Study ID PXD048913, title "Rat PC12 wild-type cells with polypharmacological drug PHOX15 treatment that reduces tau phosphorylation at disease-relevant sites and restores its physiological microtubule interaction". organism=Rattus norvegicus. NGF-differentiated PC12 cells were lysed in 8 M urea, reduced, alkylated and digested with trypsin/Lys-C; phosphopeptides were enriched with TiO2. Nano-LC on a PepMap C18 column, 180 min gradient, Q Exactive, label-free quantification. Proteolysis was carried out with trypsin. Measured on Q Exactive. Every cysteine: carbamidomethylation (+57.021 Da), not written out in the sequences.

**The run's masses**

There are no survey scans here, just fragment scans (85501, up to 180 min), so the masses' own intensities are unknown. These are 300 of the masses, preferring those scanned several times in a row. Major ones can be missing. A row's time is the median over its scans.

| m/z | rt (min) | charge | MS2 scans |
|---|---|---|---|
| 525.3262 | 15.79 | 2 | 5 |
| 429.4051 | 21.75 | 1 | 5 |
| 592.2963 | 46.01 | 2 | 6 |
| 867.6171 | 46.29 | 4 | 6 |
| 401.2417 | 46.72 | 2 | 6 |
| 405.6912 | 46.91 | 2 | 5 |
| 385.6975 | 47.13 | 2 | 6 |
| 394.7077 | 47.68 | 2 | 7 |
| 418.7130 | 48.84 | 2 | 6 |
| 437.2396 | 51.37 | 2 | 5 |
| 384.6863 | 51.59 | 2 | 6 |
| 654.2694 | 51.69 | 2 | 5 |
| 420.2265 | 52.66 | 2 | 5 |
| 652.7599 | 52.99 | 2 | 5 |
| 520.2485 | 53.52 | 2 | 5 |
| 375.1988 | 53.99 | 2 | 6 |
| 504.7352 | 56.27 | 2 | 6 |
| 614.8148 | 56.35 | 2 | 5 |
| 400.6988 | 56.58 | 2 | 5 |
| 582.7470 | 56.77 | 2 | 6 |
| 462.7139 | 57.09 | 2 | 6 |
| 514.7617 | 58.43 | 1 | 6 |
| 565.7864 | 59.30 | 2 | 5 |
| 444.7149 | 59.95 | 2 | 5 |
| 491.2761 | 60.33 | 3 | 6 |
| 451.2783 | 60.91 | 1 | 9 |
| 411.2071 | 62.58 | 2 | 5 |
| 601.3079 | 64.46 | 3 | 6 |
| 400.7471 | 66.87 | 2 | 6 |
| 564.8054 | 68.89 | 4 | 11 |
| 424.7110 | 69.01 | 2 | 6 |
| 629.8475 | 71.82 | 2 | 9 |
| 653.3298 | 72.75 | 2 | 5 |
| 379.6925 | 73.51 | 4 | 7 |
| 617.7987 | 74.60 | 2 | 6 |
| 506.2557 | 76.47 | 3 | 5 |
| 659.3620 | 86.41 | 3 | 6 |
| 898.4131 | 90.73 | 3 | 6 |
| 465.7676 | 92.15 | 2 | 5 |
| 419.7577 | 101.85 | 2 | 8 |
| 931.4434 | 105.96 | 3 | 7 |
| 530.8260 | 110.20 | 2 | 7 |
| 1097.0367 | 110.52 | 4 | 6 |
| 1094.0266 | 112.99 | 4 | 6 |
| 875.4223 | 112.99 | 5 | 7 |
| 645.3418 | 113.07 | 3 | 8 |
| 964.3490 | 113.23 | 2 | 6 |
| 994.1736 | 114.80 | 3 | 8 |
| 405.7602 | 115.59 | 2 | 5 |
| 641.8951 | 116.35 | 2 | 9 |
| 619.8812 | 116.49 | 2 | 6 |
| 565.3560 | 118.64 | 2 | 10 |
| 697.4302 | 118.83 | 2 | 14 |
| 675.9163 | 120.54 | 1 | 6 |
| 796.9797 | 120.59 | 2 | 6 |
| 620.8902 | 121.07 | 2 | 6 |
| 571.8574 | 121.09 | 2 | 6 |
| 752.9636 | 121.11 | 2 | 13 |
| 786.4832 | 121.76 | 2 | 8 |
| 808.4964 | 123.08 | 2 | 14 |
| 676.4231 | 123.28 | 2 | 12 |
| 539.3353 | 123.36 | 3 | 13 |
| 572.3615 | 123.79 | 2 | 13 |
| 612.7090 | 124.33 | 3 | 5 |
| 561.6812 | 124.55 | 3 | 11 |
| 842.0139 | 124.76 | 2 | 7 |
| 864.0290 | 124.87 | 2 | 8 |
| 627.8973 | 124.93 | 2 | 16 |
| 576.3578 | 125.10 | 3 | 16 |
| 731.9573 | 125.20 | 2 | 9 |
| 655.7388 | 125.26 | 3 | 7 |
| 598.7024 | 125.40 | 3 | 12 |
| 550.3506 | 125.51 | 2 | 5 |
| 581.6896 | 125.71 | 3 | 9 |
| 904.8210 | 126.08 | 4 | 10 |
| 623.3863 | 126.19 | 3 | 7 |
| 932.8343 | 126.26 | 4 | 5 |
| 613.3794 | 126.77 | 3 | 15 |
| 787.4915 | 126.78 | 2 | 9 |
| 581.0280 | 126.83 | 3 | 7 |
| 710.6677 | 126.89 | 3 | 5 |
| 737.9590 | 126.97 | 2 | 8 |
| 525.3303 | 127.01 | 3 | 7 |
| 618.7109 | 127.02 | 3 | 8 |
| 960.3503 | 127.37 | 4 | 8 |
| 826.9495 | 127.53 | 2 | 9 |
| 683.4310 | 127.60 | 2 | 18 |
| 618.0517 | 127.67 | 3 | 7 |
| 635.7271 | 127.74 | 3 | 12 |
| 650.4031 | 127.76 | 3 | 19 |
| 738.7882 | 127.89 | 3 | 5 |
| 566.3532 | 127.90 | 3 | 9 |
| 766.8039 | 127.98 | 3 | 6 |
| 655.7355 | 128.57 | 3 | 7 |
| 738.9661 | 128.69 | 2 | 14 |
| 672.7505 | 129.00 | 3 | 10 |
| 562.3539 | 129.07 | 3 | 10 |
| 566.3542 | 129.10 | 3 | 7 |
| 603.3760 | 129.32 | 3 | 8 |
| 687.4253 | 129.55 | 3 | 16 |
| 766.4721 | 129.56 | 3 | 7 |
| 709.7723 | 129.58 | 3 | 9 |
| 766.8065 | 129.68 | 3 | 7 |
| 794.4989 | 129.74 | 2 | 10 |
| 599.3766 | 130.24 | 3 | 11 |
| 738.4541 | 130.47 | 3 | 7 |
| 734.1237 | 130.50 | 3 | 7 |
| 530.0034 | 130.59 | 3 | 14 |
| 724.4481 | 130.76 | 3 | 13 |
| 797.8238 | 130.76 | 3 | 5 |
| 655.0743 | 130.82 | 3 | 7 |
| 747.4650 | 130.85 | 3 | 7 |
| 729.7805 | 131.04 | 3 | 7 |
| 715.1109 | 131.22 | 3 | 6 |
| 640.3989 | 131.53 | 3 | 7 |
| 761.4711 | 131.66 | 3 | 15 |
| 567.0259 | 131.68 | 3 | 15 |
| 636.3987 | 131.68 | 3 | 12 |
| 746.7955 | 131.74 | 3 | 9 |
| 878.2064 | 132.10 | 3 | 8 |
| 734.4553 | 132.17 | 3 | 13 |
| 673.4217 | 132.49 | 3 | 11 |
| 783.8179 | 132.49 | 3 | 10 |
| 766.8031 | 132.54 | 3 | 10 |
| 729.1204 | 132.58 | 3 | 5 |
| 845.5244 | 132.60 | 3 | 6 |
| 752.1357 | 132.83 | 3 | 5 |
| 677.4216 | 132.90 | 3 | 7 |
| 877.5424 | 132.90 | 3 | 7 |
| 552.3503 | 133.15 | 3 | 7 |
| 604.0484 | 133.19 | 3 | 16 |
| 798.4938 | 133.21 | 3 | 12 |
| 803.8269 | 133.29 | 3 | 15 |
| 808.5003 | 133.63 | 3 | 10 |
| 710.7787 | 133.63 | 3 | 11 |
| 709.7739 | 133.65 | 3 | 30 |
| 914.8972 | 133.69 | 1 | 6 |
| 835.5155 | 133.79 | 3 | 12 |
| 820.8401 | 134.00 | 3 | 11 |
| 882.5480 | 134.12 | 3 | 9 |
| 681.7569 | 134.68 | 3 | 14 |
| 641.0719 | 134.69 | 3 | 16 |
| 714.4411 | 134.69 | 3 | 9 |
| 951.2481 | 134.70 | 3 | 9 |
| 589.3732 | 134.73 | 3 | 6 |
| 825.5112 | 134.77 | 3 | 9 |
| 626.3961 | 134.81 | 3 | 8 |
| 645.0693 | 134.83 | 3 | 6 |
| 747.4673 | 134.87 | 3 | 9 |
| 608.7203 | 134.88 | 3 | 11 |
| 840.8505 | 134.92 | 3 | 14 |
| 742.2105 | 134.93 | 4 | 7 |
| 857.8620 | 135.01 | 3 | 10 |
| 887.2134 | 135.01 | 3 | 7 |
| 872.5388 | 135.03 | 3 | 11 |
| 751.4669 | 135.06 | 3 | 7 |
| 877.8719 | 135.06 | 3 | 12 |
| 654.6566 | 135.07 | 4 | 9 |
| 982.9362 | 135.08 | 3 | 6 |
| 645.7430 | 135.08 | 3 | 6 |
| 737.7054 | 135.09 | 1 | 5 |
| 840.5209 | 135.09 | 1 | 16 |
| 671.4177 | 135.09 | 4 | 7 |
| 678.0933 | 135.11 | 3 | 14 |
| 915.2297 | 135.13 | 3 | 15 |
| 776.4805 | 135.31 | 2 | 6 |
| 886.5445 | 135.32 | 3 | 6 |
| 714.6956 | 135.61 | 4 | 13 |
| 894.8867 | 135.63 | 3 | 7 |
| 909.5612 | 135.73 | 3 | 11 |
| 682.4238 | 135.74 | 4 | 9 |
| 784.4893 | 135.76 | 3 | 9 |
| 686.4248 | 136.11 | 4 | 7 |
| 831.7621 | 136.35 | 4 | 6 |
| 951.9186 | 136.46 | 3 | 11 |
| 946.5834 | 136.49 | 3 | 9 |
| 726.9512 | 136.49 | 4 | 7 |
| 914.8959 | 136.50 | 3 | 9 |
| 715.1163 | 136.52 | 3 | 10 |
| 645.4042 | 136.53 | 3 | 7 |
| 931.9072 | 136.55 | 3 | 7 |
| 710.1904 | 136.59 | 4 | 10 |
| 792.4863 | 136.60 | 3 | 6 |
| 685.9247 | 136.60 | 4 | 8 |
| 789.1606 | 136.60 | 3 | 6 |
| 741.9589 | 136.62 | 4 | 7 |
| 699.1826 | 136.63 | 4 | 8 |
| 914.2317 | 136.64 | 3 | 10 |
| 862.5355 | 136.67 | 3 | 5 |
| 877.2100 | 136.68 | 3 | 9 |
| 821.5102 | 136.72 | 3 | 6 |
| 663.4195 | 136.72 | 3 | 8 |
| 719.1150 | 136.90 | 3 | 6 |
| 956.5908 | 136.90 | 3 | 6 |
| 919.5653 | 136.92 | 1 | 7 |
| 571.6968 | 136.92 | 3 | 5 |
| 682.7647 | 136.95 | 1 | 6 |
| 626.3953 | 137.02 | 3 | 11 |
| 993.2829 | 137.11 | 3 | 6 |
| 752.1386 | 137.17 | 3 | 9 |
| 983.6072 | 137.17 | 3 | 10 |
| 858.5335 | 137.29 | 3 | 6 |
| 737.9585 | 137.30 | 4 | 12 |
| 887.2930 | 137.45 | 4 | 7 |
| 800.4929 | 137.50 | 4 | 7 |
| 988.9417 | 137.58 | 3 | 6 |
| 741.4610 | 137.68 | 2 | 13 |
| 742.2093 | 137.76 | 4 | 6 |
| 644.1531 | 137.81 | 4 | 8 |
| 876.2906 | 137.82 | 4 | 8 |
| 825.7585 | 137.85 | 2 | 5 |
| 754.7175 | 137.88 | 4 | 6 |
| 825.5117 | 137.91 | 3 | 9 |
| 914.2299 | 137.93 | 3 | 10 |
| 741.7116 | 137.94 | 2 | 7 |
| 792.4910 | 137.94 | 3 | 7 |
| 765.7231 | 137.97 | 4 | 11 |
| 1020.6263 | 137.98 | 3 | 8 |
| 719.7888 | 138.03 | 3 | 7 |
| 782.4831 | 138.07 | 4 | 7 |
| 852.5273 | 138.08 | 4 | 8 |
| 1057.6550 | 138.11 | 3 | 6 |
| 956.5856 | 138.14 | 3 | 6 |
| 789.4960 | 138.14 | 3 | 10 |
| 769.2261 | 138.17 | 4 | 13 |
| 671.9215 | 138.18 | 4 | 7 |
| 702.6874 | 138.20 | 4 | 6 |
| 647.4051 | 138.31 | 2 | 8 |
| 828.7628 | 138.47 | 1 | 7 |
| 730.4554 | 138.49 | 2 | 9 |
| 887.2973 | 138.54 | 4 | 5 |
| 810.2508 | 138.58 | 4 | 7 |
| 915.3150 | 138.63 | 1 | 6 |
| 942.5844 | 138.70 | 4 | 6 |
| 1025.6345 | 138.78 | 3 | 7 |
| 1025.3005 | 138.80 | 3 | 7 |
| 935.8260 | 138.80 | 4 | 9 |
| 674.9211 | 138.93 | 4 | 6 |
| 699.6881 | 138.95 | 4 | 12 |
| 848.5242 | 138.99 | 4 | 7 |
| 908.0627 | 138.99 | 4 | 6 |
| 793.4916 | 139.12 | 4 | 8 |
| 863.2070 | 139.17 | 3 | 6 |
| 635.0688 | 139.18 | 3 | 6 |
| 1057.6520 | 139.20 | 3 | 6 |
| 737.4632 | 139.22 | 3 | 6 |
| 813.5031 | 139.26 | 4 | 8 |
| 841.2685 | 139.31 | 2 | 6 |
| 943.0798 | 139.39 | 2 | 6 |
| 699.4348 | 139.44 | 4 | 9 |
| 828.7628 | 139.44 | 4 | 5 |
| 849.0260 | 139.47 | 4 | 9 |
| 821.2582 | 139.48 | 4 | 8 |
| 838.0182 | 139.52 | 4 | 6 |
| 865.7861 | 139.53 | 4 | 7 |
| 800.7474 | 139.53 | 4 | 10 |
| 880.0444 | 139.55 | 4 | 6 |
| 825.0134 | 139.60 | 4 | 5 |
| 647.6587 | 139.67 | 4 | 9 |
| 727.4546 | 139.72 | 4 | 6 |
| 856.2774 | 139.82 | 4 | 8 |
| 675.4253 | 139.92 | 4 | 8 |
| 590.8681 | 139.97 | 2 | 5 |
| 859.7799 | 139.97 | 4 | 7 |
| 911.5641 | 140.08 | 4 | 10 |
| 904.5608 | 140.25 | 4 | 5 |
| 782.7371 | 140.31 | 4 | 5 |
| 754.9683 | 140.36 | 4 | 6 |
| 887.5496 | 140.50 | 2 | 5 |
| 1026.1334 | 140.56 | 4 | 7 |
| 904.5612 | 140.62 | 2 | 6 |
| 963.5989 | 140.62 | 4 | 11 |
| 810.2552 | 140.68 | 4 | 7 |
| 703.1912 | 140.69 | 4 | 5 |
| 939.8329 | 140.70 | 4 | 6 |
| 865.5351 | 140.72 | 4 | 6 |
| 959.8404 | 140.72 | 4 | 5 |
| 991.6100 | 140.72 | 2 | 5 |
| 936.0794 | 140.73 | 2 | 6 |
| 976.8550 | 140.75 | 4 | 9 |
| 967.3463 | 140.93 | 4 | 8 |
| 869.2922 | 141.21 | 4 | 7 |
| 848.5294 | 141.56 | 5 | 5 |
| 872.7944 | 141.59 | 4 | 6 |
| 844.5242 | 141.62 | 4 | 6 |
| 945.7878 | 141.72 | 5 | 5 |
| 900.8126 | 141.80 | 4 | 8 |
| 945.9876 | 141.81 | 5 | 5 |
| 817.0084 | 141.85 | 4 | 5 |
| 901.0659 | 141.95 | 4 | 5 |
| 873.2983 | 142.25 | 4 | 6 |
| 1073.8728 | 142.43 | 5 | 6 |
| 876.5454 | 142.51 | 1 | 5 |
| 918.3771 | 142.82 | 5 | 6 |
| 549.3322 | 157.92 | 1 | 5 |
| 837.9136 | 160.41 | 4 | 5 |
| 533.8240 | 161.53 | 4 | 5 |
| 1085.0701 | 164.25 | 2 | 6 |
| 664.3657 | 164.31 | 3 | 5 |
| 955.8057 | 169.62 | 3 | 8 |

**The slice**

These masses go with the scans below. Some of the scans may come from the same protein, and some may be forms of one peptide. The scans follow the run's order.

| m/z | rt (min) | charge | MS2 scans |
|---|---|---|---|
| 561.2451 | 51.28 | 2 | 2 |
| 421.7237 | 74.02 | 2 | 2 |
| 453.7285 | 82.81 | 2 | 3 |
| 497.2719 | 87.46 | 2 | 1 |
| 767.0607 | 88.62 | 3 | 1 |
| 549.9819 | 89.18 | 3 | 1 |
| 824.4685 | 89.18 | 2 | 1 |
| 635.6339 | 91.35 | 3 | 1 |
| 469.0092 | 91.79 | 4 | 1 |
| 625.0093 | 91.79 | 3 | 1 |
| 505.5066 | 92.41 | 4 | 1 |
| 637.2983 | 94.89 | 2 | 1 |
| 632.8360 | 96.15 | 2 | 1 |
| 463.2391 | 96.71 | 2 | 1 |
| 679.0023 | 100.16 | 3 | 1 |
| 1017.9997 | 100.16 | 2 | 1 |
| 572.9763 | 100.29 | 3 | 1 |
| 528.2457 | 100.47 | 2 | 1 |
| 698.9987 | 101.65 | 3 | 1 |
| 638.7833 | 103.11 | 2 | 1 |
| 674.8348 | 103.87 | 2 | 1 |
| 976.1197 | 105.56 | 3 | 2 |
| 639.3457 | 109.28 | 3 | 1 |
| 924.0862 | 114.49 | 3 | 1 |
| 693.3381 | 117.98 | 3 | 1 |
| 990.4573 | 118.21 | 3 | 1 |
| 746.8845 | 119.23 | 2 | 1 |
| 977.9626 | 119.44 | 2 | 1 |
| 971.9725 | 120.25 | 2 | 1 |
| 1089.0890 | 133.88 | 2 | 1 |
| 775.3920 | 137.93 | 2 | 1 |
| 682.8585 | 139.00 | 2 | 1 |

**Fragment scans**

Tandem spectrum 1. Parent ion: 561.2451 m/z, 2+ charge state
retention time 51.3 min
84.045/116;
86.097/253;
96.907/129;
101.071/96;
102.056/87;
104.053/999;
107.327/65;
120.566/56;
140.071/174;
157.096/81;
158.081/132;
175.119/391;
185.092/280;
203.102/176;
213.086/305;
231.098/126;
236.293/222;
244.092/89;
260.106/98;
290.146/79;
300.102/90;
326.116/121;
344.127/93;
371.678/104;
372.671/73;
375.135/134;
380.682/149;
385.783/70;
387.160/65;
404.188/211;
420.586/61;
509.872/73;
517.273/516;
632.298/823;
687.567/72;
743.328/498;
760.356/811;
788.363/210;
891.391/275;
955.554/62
Fragment matches:
- 104.053: imm(M)
- 632.298: y5
- 760.356: y6
- 517.273: y4
- 743.328: y6-NH3
- 175.119: y1
- 213.086: b2-H2O
- 891.391: y7
- 86.097: imm(L/I)
- 404.188: y3
- 203.102: a2
- 380.682: y6(2+)
- 375.135: int MQD
- 231.098: b2
- 84.045: imm(E-H2O)
- 371.678: y6-H2O(2+)
- 260.106: int MQ
- 101.071: imm(Q)
- 344.127: b3-H2O
- 244.092: int QD
- 102.056: a1
- 290.146: y2
- 387.160: y3-NH3
Peptide: ETMQDLNDR - strong

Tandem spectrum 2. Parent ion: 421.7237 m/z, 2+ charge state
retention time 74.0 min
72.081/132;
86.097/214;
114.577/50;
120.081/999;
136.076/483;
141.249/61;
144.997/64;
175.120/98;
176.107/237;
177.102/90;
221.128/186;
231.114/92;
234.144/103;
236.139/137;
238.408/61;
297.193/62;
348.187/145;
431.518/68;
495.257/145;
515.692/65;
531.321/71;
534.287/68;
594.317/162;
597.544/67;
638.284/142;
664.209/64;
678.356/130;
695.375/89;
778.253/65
Fragment matches:
- 120.081: imm(F)
- 221.128: a2
- 594.317: y5
- 348.187: b3
- 495.257: b4
- 72.081: imm(V)
- 678.356: y6-NH3
- 234.144: y2
- 231.114: b2-H2O
- 695.375: y6
Peptide: FTVFNSK - very strong

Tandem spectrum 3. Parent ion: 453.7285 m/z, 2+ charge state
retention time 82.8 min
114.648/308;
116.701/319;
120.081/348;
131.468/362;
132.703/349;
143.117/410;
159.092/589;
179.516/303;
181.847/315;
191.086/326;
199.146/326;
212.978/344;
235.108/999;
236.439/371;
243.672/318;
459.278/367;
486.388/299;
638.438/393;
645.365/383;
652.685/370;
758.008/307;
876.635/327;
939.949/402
Fragment matches: none
Peptide: no reliable match

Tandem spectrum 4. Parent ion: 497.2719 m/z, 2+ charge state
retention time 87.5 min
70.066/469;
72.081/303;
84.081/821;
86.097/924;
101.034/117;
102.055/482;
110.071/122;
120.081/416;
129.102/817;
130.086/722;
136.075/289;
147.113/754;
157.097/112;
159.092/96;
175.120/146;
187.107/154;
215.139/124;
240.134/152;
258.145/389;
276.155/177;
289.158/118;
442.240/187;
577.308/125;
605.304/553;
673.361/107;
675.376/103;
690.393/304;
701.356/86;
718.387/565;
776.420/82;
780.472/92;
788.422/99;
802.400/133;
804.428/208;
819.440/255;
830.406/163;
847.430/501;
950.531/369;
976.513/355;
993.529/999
Fragment matches:
- 993.529: p
- 86.097: imm(L/I)
- 84.081: imm(K-NH3)
- 129.102: a1
- 147.113: y1
- 130.086: y1-NH3
- 718.387: b5
- 605.304: b4
- 847.430: b6
- 102.055: imm(E)
- 258.145: y2-H2O
- 690.393: a5
- 136.075: imm(Y)
- 819.440: y6-H2O
- 442.240: b3
- 276.155: y2
- 830.406: b6-NH3
- 577.308: a4
- 157.097: b1
- 701.356: b5-NH3
Peptide: [+43.0058]-IREYLEK - strong

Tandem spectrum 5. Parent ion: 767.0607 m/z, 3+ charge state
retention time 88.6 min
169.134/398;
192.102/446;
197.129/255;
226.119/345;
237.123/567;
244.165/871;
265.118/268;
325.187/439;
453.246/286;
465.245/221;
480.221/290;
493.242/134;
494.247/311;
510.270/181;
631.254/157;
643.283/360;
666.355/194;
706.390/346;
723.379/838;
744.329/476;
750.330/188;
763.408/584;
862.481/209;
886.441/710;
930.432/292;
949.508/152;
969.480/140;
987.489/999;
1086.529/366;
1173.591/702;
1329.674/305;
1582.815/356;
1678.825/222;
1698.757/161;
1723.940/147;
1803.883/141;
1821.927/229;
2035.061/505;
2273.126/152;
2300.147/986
Fragment matches:
- 987.489: y9
- 244.165: y2
- 723.379: y7
- 886.441: y8
- 1173.591: y11
- 763.408: y15(2+)
- 237.123: a2
- 2035.061: y20
- 325.187: int PVQ
- 169.134: int PV-CO
- 1582.815: y16
- 494.247: y9(2+)
- 1329.674: y13
- 453.246: int PVQQ
- 265.118: b2
- 197.129: int PV
- 1821.927: y18-NH3
- 666.355: y6
- 510.270: int PVQQG
- 969.480: y9-H2O
Peptide: YTPVQQGPVGVSVTYGGDHIPK - strong

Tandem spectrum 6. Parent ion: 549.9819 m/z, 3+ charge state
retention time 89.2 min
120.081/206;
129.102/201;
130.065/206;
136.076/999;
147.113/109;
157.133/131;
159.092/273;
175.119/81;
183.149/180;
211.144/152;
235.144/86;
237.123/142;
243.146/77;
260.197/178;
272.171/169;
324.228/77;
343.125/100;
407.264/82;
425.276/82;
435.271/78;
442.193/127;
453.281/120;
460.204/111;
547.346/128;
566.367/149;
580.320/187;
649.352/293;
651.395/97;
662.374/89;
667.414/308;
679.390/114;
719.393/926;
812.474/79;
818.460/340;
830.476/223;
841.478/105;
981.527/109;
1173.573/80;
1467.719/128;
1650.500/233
Fragment matches:
- 136.076: imm(Y)
- 719.393: y7
- 818.460: y8
- 667.414: b6
- 830.476: b7
- 129.102: y1-H2O
- 183.149: int PL-CO
- 260.197: y2
- 211.144: int PL
- 566.367: b5
- 547.346: y5
- 453.281: b4
- 147.113: y1
- 981.527: y9
- 662.374: y6
- 425.276: int PLIT
- 812.474: b7-H2O
- 435.271: b4-H2O
- 243.146: b2
- 324.228: int PLI
Peptide: NKPLITYVGDSTVLK - very strong

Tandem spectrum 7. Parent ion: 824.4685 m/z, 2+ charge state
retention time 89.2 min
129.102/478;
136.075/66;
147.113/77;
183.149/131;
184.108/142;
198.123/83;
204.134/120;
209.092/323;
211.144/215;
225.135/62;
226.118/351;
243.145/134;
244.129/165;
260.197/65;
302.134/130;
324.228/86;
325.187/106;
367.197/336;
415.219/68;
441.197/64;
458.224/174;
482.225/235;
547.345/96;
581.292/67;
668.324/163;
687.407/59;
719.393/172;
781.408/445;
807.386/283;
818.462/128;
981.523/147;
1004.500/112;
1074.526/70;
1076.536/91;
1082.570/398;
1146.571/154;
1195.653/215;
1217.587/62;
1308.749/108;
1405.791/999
Same neutral mass as scan 6, at another charge and at about the same time. Recurring here: that scan's b2, y1, y2, y5, y7, y8 and y9.
Fragment matches:
- 1405.791: y13
- 129.102: y1-H2O
- 1082.570: y10
- 226.118: b2-NH3
- 211.144: int PL
- 1195.653: y11
- 719.393: y7
- 981.523: y9
- 243.145: b2
- 183.149: int PL-CO
- 818.462: y8
- 1308.749: y12
- 547.345: y5
- 324.228: int PLI
- 147.113: y1
- 136.075: imm(Y)
- 260.197: y2
- 225.135: b2-H2O
- 687.407: int PLITYV
Peptide: NKPLITYVGDSTVLK - very strong

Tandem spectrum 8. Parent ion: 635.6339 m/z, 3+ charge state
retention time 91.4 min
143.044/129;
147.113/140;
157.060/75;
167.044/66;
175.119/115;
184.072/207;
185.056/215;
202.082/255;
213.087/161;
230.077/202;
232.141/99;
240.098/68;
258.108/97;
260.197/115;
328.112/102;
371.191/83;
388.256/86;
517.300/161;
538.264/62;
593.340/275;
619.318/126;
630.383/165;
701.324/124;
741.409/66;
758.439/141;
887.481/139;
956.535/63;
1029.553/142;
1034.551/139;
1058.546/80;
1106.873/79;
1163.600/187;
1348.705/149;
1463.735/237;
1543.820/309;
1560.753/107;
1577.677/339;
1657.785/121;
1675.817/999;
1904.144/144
Fragment matches:
- 1675.817: y14
- 202.082: a2
- 1463.735: y12
- 230.077: b2
- 1163.600: y9
- 630.383: y5
- 213.087: int DP
- 517.300: y4
- 1348.705: y11
- 758.439: y6
- 147.113: y1
- 887.481: y7
- 1034.551: y8
- 260.197: y2
- 1560.753: y13-H2O
- 328.112: int DPD
- 258.108: int EQ
- 388.256: y3
- 371.191: int EQI
- 240.098: int EQ-H2O
- 741.409: y6-NH3
Peptide: NDPDDGKEFEQIEQLK - very strong

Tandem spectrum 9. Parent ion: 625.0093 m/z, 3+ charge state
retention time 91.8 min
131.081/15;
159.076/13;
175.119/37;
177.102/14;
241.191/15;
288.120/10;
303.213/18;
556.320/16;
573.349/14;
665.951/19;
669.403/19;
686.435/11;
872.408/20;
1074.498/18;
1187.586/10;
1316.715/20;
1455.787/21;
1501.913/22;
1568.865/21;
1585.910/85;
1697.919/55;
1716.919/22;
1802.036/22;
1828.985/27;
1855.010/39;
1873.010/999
Fragment matches:
- 1873.010: p
- 1585.910: y13
- 1697.919: y14-NH3
- 175.119: y1
- 1455.787: y12-NH3
- 1568.865: y13-NH3
- 1316.715: y11
- 872.408: b8
- 669.403: y5-NH3
- 1074.498: b10
- 556.320: y4-NH3
- 131.081: a2
- 573.349: y4
- 159.076: b2
- 686.435: y5
- 288.120: b3
- 1187.586: b11
Peptide: SAEIRDAETTLLELRR - very strong

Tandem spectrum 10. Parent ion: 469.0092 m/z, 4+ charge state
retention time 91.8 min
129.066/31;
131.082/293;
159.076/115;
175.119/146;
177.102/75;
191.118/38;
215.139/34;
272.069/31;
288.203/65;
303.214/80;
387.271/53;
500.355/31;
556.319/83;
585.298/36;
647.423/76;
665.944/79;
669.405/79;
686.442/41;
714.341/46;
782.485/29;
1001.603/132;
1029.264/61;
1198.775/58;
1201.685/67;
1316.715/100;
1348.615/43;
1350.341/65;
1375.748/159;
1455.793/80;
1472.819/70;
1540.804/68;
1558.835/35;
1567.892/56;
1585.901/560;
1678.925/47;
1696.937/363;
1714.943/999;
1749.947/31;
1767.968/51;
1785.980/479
The same neutral mass as scan 9, at another charge and at about the same time. Recurring here: scan 9's b2, y1, y11 and y13.
Fragment matches:
- 1714.943: y14
- 1585.901: y13
- 1785.980: y15
- 1696.937: y14-H2O
- 131.082: a2
- 175.119: y1
- 1001.603: y8
- 159.076: b2
- 1316.715: y11
- 556.319: y4-NH3
- 1455.793: y12-NH3
- 669.405: y5-NH3
- 1472.819: y12
- 1201.685: y10
- 1567.892: y13-H2O
- 1767.968: y15-H2O
- 585.298: b11-H2O(2+)
- 215.139: int TL
- 782.485: y6-NH3
Peptide: SAEIRDAETTLLELRR - very strong

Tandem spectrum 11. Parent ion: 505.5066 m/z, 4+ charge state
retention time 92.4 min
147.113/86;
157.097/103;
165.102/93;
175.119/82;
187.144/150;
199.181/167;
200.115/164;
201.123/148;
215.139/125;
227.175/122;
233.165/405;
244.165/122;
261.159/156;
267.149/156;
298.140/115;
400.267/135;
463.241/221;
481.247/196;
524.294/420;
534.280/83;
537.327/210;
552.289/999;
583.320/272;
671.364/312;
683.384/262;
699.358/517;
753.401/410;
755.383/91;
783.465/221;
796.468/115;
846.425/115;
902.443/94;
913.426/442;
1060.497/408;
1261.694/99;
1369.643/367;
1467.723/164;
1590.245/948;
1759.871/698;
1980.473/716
Fragment matches:
- 552.289: b5
- 699.358: b6
- 913.426: y7
- 524.294: a5
- 753.401: y6
- 1060.497: y8
- 671.364: a6
- 463.241: b4-H2O
- 537.327: y4
- 481.247: b4
- 1467.723: y11
- 200.115: b1
- 400.267: y3
- 244.165: y2
- 846.425: b7
- 147.113: y1
- 534.280: b5-H2O
Peptide: [+43.0058]-RPPSAFFLFCSEHRPK - strong

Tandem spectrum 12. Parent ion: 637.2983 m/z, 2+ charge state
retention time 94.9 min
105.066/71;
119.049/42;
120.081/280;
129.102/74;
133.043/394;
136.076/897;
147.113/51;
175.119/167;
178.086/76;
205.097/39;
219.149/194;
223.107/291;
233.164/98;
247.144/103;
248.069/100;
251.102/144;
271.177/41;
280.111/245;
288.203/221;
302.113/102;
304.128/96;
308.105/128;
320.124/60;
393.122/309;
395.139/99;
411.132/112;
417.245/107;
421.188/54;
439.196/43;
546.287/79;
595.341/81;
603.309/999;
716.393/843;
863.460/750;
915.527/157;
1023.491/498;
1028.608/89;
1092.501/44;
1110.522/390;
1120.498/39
Fragment matches:
- 603.309: y5
- 136.076: imm(Y)
- 716.393: y6
- 863.460: y7
- 1023.491: y8
- 133.043: imm(C(cam))
- 1110.522: y9
- 393.122: b3-H2O
- 223.107: a2
- 120.081: imm(F)
- 280.111: int CF-CO
- 288.203: y2
- 175.119: y1
- 251.102: b2
- 308.105: int CF
- 411.132: b3
- 417.245: y3
- 248.069: int SC
- 395.139: int SCF
- 546.287: y4
- 421.188: int CFL
- 271.177: y2-NH3
Peptide: YSCFLGEELR - very strong

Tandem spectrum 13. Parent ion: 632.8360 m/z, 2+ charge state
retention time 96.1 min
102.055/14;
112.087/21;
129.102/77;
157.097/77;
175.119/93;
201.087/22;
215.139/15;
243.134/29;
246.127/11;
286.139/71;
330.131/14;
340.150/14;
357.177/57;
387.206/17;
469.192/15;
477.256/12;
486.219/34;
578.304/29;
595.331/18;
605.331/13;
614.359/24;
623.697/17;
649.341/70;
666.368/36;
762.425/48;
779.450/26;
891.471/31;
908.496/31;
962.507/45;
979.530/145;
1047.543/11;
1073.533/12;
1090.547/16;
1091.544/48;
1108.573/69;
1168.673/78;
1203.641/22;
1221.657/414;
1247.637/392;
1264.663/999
Fragment matches:
- 1264.663: p
- 979.530: y8
- 175.119: y1
- 129.102: a1
- 157.097: b1
- 286.139: b2
- 649.341: y5-NH3
- 1108.573: y9
- 357.177: b3
- 762.425: y6-NH3
- 1091.544: y9-NH3
- 962.507: y8-NH3
- 666.368: y5
- 486.219: b4
- 891.471: y7-NH3
- 908.496: y7
- 578.304: y4-NH3
- 779.450: y6
- 112.087: imm(R-NH3)
- 595.331: y4
- 1090.547: b9
- 102.055: imm(E)
- 330.131: int EAE
- 1073.533: b9-NH3
- 477.256: y3-NH3
Peptide: [+43.0058]-LEAEIATYRR - strong

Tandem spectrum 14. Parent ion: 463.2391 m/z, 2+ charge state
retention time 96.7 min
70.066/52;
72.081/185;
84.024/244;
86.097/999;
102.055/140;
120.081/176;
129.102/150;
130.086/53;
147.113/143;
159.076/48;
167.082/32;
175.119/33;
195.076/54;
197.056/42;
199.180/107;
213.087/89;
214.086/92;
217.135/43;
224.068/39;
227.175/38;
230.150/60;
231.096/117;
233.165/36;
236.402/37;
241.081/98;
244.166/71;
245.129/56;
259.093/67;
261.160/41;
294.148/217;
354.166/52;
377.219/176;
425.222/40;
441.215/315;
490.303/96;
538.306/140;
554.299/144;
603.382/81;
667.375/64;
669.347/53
Fragment matches:
- 86.097: imm(L/I)
- 441.215: y3
- 294.148: y2
- 377.219: y3-CH4SO
- 120.081: imm(F)
- 129.102: y1-H2O
- 554.299: y4
- 147.113: y1
- 102.055: a1
- 231.096: a2
- 199.180: int LL-CO
- 241.081: b2-H2O
- 490.303: y4-CH4SO
- 603.382: y5-CH4SO
- 259.093: b2
- 667.375: y5
- 230.150: y2-CH4SO
- 130.086: y1-NH3
- 354.166: b3-H2O
- 261.160: int LF
- 227.175: int LL
- 233.165: int LF-CO
Peptide: EELLFM[+15.9949]K - very strong

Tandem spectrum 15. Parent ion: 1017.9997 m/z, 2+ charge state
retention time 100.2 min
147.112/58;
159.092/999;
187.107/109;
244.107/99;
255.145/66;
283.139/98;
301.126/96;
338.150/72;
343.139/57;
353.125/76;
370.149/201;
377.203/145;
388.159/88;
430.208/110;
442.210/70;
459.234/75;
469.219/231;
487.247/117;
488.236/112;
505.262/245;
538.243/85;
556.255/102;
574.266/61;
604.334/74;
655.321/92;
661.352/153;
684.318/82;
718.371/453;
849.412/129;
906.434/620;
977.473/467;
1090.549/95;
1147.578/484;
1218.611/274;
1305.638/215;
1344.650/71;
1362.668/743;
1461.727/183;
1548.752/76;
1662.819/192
Fragment matches:
- 159.092: imm(W)
- 1362.668: y15
- 906.434: y9
- 1147.578: y12
- 977.473: y10
- 718.371: y7
- 1218.611: y13
- 505.262: y4
- 469.219: b5-H2O
- 1305.638: y14
- 1662.819: y19
- 1461.727: y16
- 661.352: y6
- 377.203: y3
- 849.412: y8
- 487.247: y4-H2O
- 488.236: y4-NH3
- 430.208: b4
- 187.107: b2
- 556.255: b6-H2O
- 244.107: int WG
- 1090.549: y11
- 655.321: b7-H2O
- 388.159: int WGGS
- 1548.752: y17
- 604.334: y5
- 1344.650: y15-H2O
- 574.266: b6
- 147.112: y1
Peptide: SVWGGSVGSAGLAGMGGVQTEK - very strong

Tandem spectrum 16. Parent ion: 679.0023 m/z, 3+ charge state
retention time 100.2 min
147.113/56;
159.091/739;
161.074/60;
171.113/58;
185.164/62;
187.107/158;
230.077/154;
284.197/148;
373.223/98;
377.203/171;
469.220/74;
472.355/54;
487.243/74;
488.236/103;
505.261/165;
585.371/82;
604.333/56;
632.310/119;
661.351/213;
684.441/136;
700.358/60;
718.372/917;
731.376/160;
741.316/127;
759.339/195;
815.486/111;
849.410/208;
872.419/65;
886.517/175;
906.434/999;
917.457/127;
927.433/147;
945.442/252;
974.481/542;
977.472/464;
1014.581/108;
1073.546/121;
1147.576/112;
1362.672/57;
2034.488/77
Same neutral mass as scan 15, at another charge and at about the same time. Recurring here: scan 15's y5, y6, y7, y8, y9, y10, y12 and y15.
Fragment matches:
- 906.434: y9
- 718.372: y7
- 159.091: imm(W)
- 974.481: y21(2+)
- 977.472: y10
- 945.442: b11
- 661.351: y6
- 849.410: y8
- 377.203: y3
- 505.261: y4
- 731.376: y16(2+)
- 187.107: b2
- 927.433: b11-H2O
- 1147.576: y12
- 488.236: y4-NH3
- 469.220: b5-H2O
- 700.358: y7-H2O
- 1362.672: y15
- 147.113: y1
- 604.333: y5
Peptide: SVWGGSVGSAGLAGMGGVQTEK - very strong
Probably mixed in: LGLVGWVQNTNR, 2+, precursor 678.87. Ions: b2 171.113, b3 284.197, y5 632.310, y7 917.457, y9 1073.546

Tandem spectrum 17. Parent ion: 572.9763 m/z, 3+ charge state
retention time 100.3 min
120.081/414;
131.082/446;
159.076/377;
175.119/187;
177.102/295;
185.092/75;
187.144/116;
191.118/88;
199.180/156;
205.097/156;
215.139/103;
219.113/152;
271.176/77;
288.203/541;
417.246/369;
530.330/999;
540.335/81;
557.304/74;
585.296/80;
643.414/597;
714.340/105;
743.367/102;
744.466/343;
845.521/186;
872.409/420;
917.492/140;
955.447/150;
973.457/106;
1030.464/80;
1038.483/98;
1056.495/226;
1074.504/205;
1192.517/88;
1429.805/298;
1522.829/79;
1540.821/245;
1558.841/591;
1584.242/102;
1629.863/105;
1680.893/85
Relative to scan 9, this peptide measures about 156.10 Da lighter. The peaks in common include that scan's b2, b8, b10 and y1. Moved by the same mass: that scan's y4 to 417.246 (y3 here), y5 to 530.330 (y4 here), y13 to 1429.805 (y12 here).
Fragment matches:
- 530.330: y4
- 643.414: y5
- 1558.841: y13
- 288.203: y2
- 131.082: a2
- 872.409: b8
- 159.076: b2
- 417.246: y3
- 744.466: y6
- 1429.805: y12
- 1540.821: y13-H2O
- 1056.495: b10-H2O
- 1074.504: b10
- 175.119: y1
- 955.447: b9-H2O
- 187.144: int TL-CO
- 973.457: b9
- 215.139: int TL
- 743.367: b7
- 585.296: b11-H2O(2+)
- 271.176: y2-NH3
- 557.304: b5
Peptide: SAEIRDAETTLLELR - very strong

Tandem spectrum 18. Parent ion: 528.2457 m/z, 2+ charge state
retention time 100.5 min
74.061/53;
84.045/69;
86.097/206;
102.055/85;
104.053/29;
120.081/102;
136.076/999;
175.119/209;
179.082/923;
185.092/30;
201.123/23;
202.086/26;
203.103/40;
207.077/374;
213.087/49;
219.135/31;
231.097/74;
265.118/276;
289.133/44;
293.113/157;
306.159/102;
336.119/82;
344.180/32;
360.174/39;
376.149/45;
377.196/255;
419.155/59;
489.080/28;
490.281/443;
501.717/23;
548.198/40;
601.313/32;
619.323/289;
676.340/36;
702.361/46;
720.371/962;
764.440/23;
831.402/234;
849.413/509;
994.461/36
Fragment matches:
- 136.076: imm(Y)
- 720.371: y6
- 179.082: a1
- 849.413: y7
- 490.281: y4
- 207.077: b1
- 619.323: y5
- 377.196: y3
- 831.402: y7-H2O
- 175.119: y1
- 86.097: imm(L/I)
- 306.159: y2
- 102.055: imm(E)
- 336.119: b2
- 231.097: int ET
- 84.045: imm(E-H2O)
- 419.155: b3-H2O
- 74.061: imm(T)
- 213.087: int ET-H2O
- 702.361: y6-H2O
- 289.133: y2-NH3
- 548.198: b4-H2O
- 203.103: int ET-CO
- 360.174: y3-NH3
- 344.180: int TEL
- 601.313: y5-H2O
- 104.053: imm(M)
Peptide: [+43.0058]-YETELAMR - strong

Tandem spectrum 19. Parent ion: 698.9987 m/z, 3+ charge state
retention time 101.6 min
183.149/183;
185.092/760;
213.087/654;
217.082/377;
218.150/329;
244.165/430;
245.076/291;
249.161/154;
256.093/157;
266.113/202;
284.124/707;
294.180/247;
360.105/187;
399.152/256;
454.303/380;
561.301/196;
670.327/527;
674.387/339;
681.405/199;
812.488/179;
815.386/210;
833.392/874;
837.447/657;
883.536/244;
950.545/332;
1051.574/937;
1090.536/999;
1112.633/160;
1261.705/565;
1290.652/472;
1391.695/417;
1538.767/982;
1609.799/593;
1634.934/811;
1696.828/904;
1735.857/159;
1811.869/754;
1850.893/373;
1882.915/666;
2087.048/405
Fragment matches:
- 1090.536: y9
- 1538.767: y13
- 1696.828: y15
- 185.092: a2
- 1811.869: y16
- 284.124: b3
- 1882.915: y17
- 213.087: b2
- 1609.799: y14
- 670.327: b13-H2O(2+)
- 1290.652: y11
- 1391.695: y12
- 218.150: y2
- 399.152: b4
- 266.113: b3-H2O
Peptide: DPADSAFTSLPVREEMMAK - very strong

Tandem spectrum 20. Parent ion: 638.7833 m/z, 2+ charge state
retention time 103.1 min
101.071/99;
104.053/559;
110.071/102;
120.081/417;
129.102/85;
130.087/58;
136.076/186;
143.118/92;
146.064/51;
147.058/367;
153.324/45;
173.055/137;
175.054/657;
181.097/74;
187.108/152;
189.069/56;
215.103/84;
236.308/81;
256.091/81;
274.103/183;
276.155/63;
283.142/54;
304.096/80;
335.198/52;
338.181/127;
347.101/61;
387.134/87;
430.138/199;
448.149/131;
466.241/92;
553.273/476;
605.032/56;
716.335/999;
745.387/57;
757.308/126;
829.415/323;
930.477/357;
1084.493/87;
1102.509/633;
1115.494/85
Fragment matches:
- 716.335: y5
- 175.054: b1
- 1102.509: y9
- 104.053: imm(M)
- 553.273: y4
- 147.058: a1
- 930.477: y7
- 829.415: y6
- 430.138: b4-H2O
- 136.076: imm(Y)
- 274.103: int GDT
- 173.055: int GD
- 448.149: b4
- 338.181: y2
- 101.071: imm(Q)
- 466.241: y3
- 1084.493: y9-H2O
- 256.091: int GDT-H2O
- 347.101: b3
Peptide: [+43.0058]-MGDTLYSQYR - strong

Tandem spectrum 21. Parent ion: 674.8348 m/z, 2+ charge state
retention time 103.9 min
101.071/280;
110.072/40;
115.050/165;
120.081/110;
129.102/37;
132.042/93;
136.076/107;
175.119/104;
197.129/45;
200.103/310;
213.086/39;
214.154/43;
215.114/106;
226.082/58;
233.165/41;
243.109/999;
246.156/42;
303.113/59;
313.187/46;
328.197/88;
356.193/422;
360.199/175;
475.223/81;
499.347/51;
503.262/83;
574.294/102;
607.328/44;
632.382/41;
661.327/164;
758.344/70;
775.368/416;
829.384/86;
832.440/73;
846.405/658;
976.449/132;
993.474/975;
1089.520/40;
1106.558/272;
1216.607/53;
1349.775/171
Fragment matches:
- 243.109: b2
- 993.474: y9
- 846.405: y8
- 356.193: b3
- 775.368: b7
- 101.071: imm(Q)
- 1106.558: y10
- 360.199: y3
- 115.050: b1
- 661.327: y6
- 976.449: y9-NH3
- 120.081: imm(F)
- 215.114: a2
- 175.119: y1
- 574.294: b5
- 328.197: a3
- 829.384: y8-NH3
- 503.262: b4
- 475.223: y4
- 758.344: b7-NH3
- 226.082: b2-NH3
- 1216.607: y11-H2O
- 246.156: y2
Peptide: [+43.0058]-AQIFANSVDNAR - strong

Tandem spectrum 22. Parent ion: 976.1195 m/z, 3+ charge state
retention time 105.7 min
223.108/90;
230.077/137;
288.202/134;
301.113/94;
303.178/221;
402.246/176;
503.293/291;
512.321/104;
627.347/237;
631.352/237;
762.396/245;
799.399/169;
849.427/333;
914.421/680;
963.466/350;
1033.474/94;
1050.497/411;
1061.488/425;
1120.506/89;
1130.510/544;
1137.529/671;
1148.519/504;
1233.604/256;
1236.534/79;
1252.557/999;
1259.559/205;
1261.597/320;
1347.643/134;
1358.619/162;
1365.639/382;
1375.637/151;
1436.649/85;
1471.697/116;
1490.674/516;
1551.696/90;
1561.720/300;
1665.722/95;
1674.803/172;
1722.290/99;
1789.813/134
Fragment matches:
- 1252.557: y11
- 914.421: b8
- 1137.529: y10
- 1130.510: b10-H2O
- 1490.674: b13
- 1148.519: b10
- 1061.488: b9
- 1050.497: y9
- 1365.639: y12
- 963.466: y8
- 849.427: y7
- 1261.597: b11
- 1561.720: b14
- 503.293: y4
- 1233.604: a11
- 762.396: y6
- 631.352: y5
- 627.347: b5
- 303.178: y2
- 402.246: y3
- 1674.803: b15
- 799.399: b7
- 1358.619: b12-NH3
- 1375.637: b12
- 230.077: int ND
- 1789.813: b16
- 1347.643: y12-H2O
- 512.321: b4
- 1665.722: y15
- 301.113: int NDA
- 1033.474: y9-NH3
- 1551.696: y14
- 1120.506: y10-NH3
Peptide: RLLEDGDDFSLNDALDSSNSMQTVQR - very strong

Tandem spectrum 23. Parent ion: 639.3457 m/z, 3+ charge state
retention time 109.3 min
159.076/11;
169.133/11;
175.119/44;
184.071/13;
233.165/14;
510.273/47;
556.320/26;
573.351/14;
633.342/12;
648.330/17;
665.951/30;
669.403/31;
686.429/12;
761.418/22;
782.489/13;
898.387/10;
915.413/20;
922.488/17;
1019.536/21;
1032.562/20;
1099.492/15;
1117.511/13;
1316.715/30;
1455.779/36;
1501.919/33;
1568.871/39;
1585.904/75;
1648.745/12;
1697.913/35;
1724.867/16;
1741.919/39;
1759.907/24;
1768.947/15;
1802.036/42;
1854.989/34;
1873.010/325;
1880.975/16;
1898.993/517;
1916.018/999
Fragment matches:
- 1916.018: p
- 1585.904: y13
- 175.119: y1
- 1741.919: b15
- 1568.871: y13-NH3
- 1455.779: y12-NH3
- 1697.913: y14-NH3
- 669.403: y5-NH3
- 1316.715: y11
- 556.320: y4-NH3
- 915.413: b8
- 1724.867: b15-NH3
- 1768.947: y15-NH3
- 1099.492: b10-H2O
- 573.351: y4
- 1117.511: b10
- 184.071: b2-H2O
- 782.489: y6-NH3
- 633.342: p-H2O(3+)
- 686.429: y5
- 898.387: b8-NH3
Peptide: [+43.0058]-SAEIRDAETTLLELRR - weak

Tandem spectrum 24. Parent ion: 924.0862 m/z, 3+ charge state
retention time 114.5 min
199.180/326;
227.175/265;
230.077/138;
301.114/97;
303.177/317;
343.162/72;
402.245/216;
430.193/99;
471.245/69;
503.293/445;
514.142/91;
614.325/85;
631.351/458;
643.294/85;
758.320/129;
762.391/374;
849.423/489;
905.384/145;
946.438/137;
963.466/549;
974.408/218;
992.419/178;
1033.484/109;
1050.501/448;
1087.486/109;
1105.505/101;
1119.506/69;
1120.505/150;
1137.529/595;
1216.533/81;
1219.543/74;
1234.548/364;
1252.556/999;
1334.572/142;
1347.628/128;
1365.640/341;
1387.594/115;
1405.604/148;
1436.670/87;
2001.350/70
Against scan 22, the neutral mass is about 156.10 Da lighter. Shared peaks include scan 22's y5, y6, y7, y8, y9, y10, y11 and y12. Shifted by that mass: scan 22's b5 to 471.245 (b4 here), b7 to 643.294 (b6 here), b8 to 758.320 (b7 here), b9 to 905.384 (b8 here), b10 to 992.419 (b9 here).
Fragment matches:
- 1252.556: y11
- 1137.529: y10
- 963.466: y8
- 849.423: y7
- 631.351: y5
- 1050.501: y9
- 503.293: y4
- 762.391: y6
- 1234.548: y11-H2O
- 1365.640: y12
- 199.180: a2
- 303.177: y2
- 227.175: b2
- 974.408: b9-H2O
- 402.245: y3
- 992.419: b9
- 1120.505: y10-NH3
- 1405.604: b13
- 905.384: b8
- 1334.572: b12
- 230.077: int ND
- 946.438: y8-NH3
- 758.320: b7
- 1347.628: y12-H2O
- 1387.594: b13-H2O
- 1087.486: b10-H2O
- 1105.505: b10
- 430.193: int SLND
- 301.114: int NDA
- 1436.670: y13
- 643.294: b6
- 614.325: y5-NH3
- 1219.543: b11
- 343.162: int LND
- 471.245: b4
Peptide: LLEDGDDFSLNDALDSSNSMQTVQR - very strong

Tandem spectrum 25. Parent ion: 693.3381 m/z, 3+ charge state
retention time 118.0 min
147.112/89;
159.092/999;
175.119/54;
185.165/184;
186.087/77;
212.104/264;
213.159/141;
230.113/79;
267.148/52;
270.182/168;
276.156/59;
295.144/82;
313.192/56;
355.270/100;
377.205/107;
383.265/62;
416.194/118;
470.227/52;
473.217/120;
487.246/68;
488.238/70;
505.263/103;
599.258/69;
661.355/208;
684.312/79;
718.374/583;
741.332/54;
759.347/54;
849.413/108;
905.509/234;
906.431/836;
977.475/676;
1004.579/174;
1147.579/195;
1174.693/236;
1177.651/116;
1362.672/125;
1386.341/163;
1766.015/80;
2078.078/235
Relative to scan 16, this peptide measures about 43.01 Da heavier. Recurring here: scan 16's y4, y6, y7, y8, y9, y10, y12 and y15. Shifted by that mass: that scan's b2 to 230.113.
Fragment matches:
- 159.092: imm(W)
- 906.431: y9
- 977.475: y10
- 718.374: y7
- 212.104: b2-H2O
- 661.355: y6
- 1147.579: y12
- 1362.672: y15
- 473.217: b4
- 416.194: b3
- 849.413: y8
- 377.205: y3
- 505.263: y4
- 147.112: y1
- 230.113: b2
- 488.238: y4-NH3
- 599.258: b6-H2O
- 487.246: y4-H2O
- 276.156: y2
Peptide: [+43.0058]-SVWGGSVGSAGLAGMGGVQTEK - strong

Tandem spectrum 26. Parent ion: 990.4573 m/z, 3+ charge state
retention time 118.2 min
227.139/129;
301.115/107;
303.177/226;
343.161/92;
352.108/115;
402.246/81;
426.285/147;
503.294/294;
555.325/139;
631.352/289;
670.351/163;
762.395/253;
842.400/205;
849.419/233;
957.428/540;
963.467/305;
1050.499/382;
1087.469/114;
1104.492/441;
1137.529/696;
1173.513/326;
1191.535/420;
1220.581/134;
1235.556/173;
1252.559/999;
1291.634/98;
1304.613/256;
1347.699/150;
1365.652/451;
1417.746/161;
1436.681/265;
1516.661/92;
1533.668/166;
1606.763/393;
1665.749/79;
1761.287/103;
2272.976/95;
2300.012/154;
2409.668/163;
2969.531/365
Relative to scan 22, this peptide measures about 43.01 Da heavier. The peaks in common include scan 22's y6, y7, y8, y9, y10, y11, y12 and y15. Shifted by that mass: that scan's b4 to 555.325, b5 to 670.351, b7 to 842.400, b8 to 957.428, b9 to 1104.492.
Fragment matches:
- 1252.559: y11
- 1137.529: y10
- 957.428: b8
- 1365.652: y12
- 1104.492: b9
- 1191.535: b10
- 1050.499: y9
- 1173.513: b10-H2O
- 963.467: y8
- 503.294: y4
- 631.352: y5
- 1436.681: y13
- 1304.613: b11
- 762.395: y6
- 849.419: y7
- 303.177: y2
- 842.400: b7
- 670.351: b5
- 2300.012: y21
- 426.285: b3
- 555.325: b4
- 1087.469: b9-NH3
- 301.115: int NDA
- 1516.661: b13-NH3
- 343.161: int LND
- 402.246: y3
- 1665.749: y15
Peptide: [+43.0058]-RLLEDGDDFSLNDALDSSNSMQTVQR - strong

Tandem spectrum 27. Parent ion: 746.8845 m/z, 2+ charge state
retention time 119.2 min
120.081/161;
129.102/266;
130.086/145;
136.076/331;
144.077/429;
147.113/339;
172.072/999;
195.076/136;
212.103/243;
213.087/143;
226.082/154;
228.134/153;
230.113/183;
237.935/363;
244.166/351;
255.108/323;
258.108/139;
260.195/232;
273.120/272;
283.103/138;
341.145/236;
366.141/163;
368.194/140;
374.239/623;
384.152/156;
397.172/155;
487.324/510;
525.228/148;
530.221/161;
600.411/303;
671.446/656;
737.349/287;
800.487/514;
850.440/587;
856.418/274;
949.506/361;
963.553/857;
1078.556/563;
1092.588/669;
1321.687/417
Fragment matches:
- 172.072: b1
- 963.553: y8
- 1092.588: y9
- 671.446: y6
- 374.239: y3
- 800.487: y7
- 487.324: y4
- 144.077: a1
- 147.113: y1
- 136.076: imm(Y)
- 255.108: b2-H2O
- 600.411: y5
- 273.120: b2
- 129.102: y1-H2O
- 212.103: int TQ-H2O
- 260.195: y2
- 230.113: int TQ
- 530.221: b4
- 384.152: b3-NH3
- 228.134: int LN
- 130.086: y1-NH3
- 258.108: int QE
Peptide: [+43.0058]-QTQEYEALLNIK - strong

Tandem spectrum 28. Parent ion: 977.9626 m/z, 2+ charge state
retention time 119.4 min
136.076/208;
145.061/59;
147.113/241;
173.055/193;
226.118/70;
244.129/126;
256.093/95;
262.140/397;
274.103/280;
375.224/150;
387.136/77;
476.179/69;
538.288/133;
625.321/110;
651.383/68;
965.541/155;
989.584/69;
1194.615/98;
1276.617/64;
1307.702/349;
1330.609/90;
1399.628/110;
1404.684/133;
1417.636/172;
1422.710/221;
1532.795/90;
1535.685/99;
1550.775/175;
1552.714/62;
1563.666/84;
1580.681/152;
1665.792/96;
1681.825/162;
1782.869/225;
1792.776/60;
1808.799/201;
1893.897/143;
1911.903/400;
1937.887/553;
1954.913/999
Fragment matches:
- 1954.913: p
- 262.140: y2
- 1307.702: y11
- 274.103: b2
- 147.113: y1
- 1782.869: y15
- 1422.710: y12
- 136.076: imm(Y)
- 1808.799: b15
- 173.055: b1
- 1550.775: y13
- 1417.636: b12
- 1681.825: y14
- 965.541: y8
- 1580.681: b13
- 375.224: y3
- 538.288: y4
- 244.129: y2-H2O
- 625.321: y5
- 1399.628: b12-H2O
- 1194.615: y10
- 256.093: b2-H2O
- 1330.609: b11
- 1563.666: b13-NH3
- 387.136: b3-H2O
- 476.179: int TMQD
- 1552.714: a13
- 145.061: a1
Peptide: [+43.0058]-ETMQDLNDRLASYLDK - strong

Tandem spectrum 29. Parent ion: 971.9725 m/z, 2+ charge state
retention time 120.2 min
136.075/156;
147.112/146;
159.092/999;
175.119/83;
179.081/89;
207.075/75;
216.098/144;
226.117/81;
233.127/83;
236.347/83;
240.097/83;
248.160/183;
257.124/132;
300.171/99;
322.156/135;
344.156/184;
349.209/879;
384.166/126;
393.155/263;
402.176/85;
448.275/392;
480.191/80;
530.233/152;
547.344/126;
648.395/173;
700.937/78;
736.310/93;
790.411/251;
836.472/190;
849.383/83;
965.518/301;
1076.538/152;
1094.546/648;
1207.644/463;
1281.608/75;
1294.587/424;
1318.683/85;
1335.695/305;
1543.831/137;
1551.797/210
Fragment matches:
- 159.092: imm(W)
- 349.209: y3
- 1094.546: y10
- 1207.644: y11
- 448.275: y4
- 1335.695: y12
- 965.518: y9
- 393.155: b2
- 836.472: y8
- 344.156: int SQQ
- 248.160: y2
- 648.395: y6
- 136.075: imm(Y)
- 530.233: int WSQQ
- 1076.538: y10-H2O
- 147.112: y1
- 216.098: int SQ
- 257.124: int QQ
- 547.344: y5
- 384.166: int WSQ-H2O
- 736.310: b5
- 179.081: a1
- 1318.683: y12-NH3
- 402.176: int WSQ
- 849.383: b6
- 480.191: b3
- 207.075: b1
Peptide: [+43.0058]-YWSQQIEESTTVVTTK - strong

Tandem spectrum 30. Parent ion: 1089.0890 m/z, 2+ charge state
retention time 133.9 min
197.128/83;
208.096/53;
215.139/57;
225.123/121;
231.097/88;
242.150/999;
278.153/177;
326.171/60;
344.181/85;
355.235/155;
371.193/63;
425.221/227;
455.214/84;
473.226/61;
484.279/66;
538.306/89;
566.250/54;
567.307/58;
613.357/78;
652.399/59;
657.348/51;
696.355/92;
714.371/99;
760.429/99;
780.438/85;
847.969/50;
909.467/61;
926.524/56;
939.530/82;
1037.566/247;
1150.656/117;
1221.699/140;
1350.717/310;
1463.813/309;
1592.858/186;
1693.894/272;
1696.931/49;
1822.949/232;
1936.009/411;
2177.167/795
Fragment matches:
- 242.150: b2
- 2177.167: p
- 1936.009: y16
- 1350.717: y11
- 1463.813: y12
- 1693.894: y14
- 1037.566: y8
- 1822.949: y15
- 425.221: y3
- 1592.858: y13
- 278.153: y2
- 355.235: b3
- 1221.699: y10
- 225.123: b2-NH3
- 1150.656: y9
- 714.371: b6
- 696.355: b6-H2O
- 538.306: y4
- 231.097: int ET
- 344.181: int LET
- 780.438: y6
- 484.279: b4
- 371.193: int QLE
- 909.467: y7
- 473.226: int LETE
- 326.171: int LET-H2O
- 567.307: b5-H2O
Peptide: LQLETEIEALKEELLFMK - very strong

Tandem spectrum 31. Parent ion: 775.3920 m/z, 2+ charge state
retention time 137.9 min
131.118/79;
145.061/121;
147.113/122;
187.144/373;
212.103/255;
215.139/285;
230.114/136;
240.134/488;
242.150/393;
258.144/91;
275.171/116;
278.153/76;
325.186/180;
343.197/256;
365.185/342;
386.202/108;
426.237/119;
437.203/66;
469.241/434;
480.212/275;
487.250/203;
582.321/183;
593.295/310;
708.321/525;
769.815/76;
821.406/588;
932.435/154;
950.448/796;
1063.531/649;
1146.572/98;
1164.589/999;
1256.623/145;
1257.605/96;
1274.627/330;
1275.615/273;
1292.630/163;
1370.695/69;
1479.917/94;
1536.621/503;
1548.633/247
Fragment matches:
- 1164.589: y10
- 950.448: y8
- 1063.531: y9
- 821.406: y7
- 708.321: y6
- 240.134: b2-H2O
- 469.241: b4-H2O
- 242.150: int LQ
- 187.144: int TL-CO
- 365.185: y3
- 1274.627: y11-H2O
- 593.295: y5
- 215.139: int TL
- 480.212: y4
- 1275.615: y11-NH3
- 343.197: int LQT
- 212.103: int QT-H2O
- 487.250: b4
- 582.321: b5-H2O
- 325.186: int LQT-H2O
- 1292.630: y11
- 932.435: y8-H2O
- 230.114: int QT
- 147.113: y1
- 145.061: b1
- 386.202: b3
- 1146.572: y10-H2O
- 258.144: b2
- 278.153: y2
Peptide: [+43.0058]-TLQTLEIDLDSMK - strong

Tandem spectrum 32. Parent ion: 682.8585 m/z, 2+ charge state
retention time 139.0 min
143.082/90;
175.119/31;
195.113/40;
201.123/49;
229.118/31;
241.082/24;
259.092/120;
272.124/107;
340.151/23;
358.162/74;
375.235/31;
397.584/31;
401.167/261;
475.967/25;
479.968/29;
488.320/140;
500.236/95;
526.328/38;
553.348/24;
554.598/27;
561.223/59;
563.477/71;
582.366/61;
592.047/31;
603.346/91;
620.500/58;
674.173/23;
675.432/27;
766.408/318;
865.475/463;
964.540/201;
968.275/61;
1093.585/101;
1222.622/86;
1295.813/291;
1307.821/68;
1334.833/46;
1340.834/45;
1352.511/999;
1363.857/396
Fragment matches:
- 865.475: y7
- 766.408: y6
- 401.167: b3
- 964.540: y8
- 488.320: y4
- 259.092: int EE
- 272.124: b2
- 1093.585: y9
- 500.236: b4
- 603.346: y5
- 143.082: b1
- 1222.622: y10
- 358.162: int EEV
- 201.123: int LS
- 175.119: y1
- 229.118: int EV
- 375.235: y3
- 241.082: int EE-H2O
- 340.151: int EEV-H2O
Peptide: [+43.0058]-VEEVVYDLSIR - strong

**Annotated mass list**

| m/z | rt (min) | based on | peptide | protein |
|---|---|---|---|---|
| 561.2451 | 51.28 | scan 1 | ETMQDLNDR | Krt18 (or a close relative) |
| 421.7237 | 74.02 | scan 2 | FTVFNSK | Emb |
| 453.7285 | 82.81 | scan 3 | unknown | - |
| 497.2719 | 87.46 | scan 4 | [+43.0058]-IREYLEK | Krt18 (or a close relative) |
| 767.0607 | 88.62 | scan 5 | YTPVQQGPVGVSVTYGGDHIPK | Flna |
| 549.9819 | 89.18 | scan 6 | NKPLITYVGDSTVLK | Emb |
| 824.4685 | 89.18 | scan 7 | NKPLITYVGDSTVLK | Emb |
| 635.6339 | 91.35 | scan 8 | NDPDDGKEFEQIEQLK | Emb |
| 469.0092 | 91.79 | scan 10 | SAEIRDAETTLLELRR | Krt18 (or a close relative) |
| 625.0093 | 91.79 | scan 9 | SAEIRDAETTLLELRR | Krt18 (or a close relative) |
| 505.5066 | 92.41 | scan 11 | [+43.0058]-RPPSAFFLFCSEHRPK | Hmgb2 |
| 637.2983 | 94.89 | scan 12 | YSCFLGEELR | Emb |
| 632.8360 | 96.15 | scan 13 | [+43.0058]-LEAEIATYRR | Krt18 (or a close relative) |
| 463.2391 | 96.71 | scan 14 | EELLFM[+15.9949]K | Krt18 (or a close relative) |
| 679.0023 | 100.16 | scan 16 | SVWGGSVGSAGLAGMGGVQTEK | Krt18 (or a close relative) |
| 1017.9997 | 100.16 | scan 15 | SVWGGSVGSAGLAGMGGVQTEK | Krt18 (or a close relative) |
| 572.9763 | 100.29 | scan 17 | SAEIRDAETTLLELR | Krt18 (or a close relative) |
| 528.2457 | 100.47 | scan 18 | [+43.0058]-YETELAMR | Krt18 (or a close relative) |
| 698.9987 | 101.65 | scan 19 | DPADSAFTSLPVREEMMAK | Emb |
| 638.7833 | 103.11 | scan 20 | [+43.0058]-MGDTLYSQYR | Emb |
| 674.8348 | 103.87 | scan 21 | [+43.0058]-AQIFANSVDNAR | Krt18 (or a close relative) |
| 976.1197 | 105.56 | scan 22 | RLLEDGDDFSLNDALDSSNSMQTVQR | Krt18 (or a close relative) |
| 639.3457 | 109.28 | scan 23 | [+43.0058]-SAEIRDAETTLLELRR (only a guess) | Krt18 (or a close relative), if the peptide is right |
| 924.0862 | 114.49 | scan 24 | LLEDGDDFSLNDALDSSNSMQTVQR | Krt18 (or a close relative) |
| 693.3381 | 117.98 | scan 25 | [+43.0058]-SVWGGSVGSAGLAGMGGVQTEK | Krt18 (or a close relative) |
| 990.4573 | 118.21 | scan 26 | [+43.0058]-RLLEDGDDFSLNDALDSSNSMQTVQR | Krt18 (or a close relative) |
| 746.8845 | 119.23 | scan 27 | [+43.0058]-QTQEYEALLNIK | Krt18 (or a close relative) |
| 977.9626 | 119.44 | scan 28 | [+43.0058]-ETMQDLNDRLASYLDK | Krt18 (or a close relative) |
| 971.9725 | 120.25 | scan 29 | [+43.0058]-YWSQQIEESTTVVTTK | Krt18 (or a close relative) |
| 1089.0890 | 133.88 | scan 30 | LQLETEIEALKEELLFMK | Krt18 (or a close relative) |
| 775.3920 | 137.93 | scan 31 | [+43.0058]-TLQTLEIDLDSMK | Krt18 (or a close relative) |
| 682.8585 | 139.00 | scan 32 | [+43.0058]-VEEVVYDLSIR | Tsn |

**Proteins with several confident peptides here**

- Scans 1, 4, 9, 10, 13, 14, 15, 16, 17, 18, 21, 22, 24, 25, 26, 27, 28, 29, 30 and 31: 16 peptides of Keratin, type I cytoskeletal 18 (Krt18, Q5BJY9). These scans cover residues 52-89, 104-110, 131-142, 161-168, 190-207, 263-307, 352-363 and 366-400 of its 423 residues. Scan 23 may belong here too.
- Scans 2, 6, 7, 8, 12, 19 and 20: 6 peptides of Embigin (Emb, O88775). These scans cover residues 34-52, 121-137, 142-151, 165-179 and 291-306 of its 328 residues.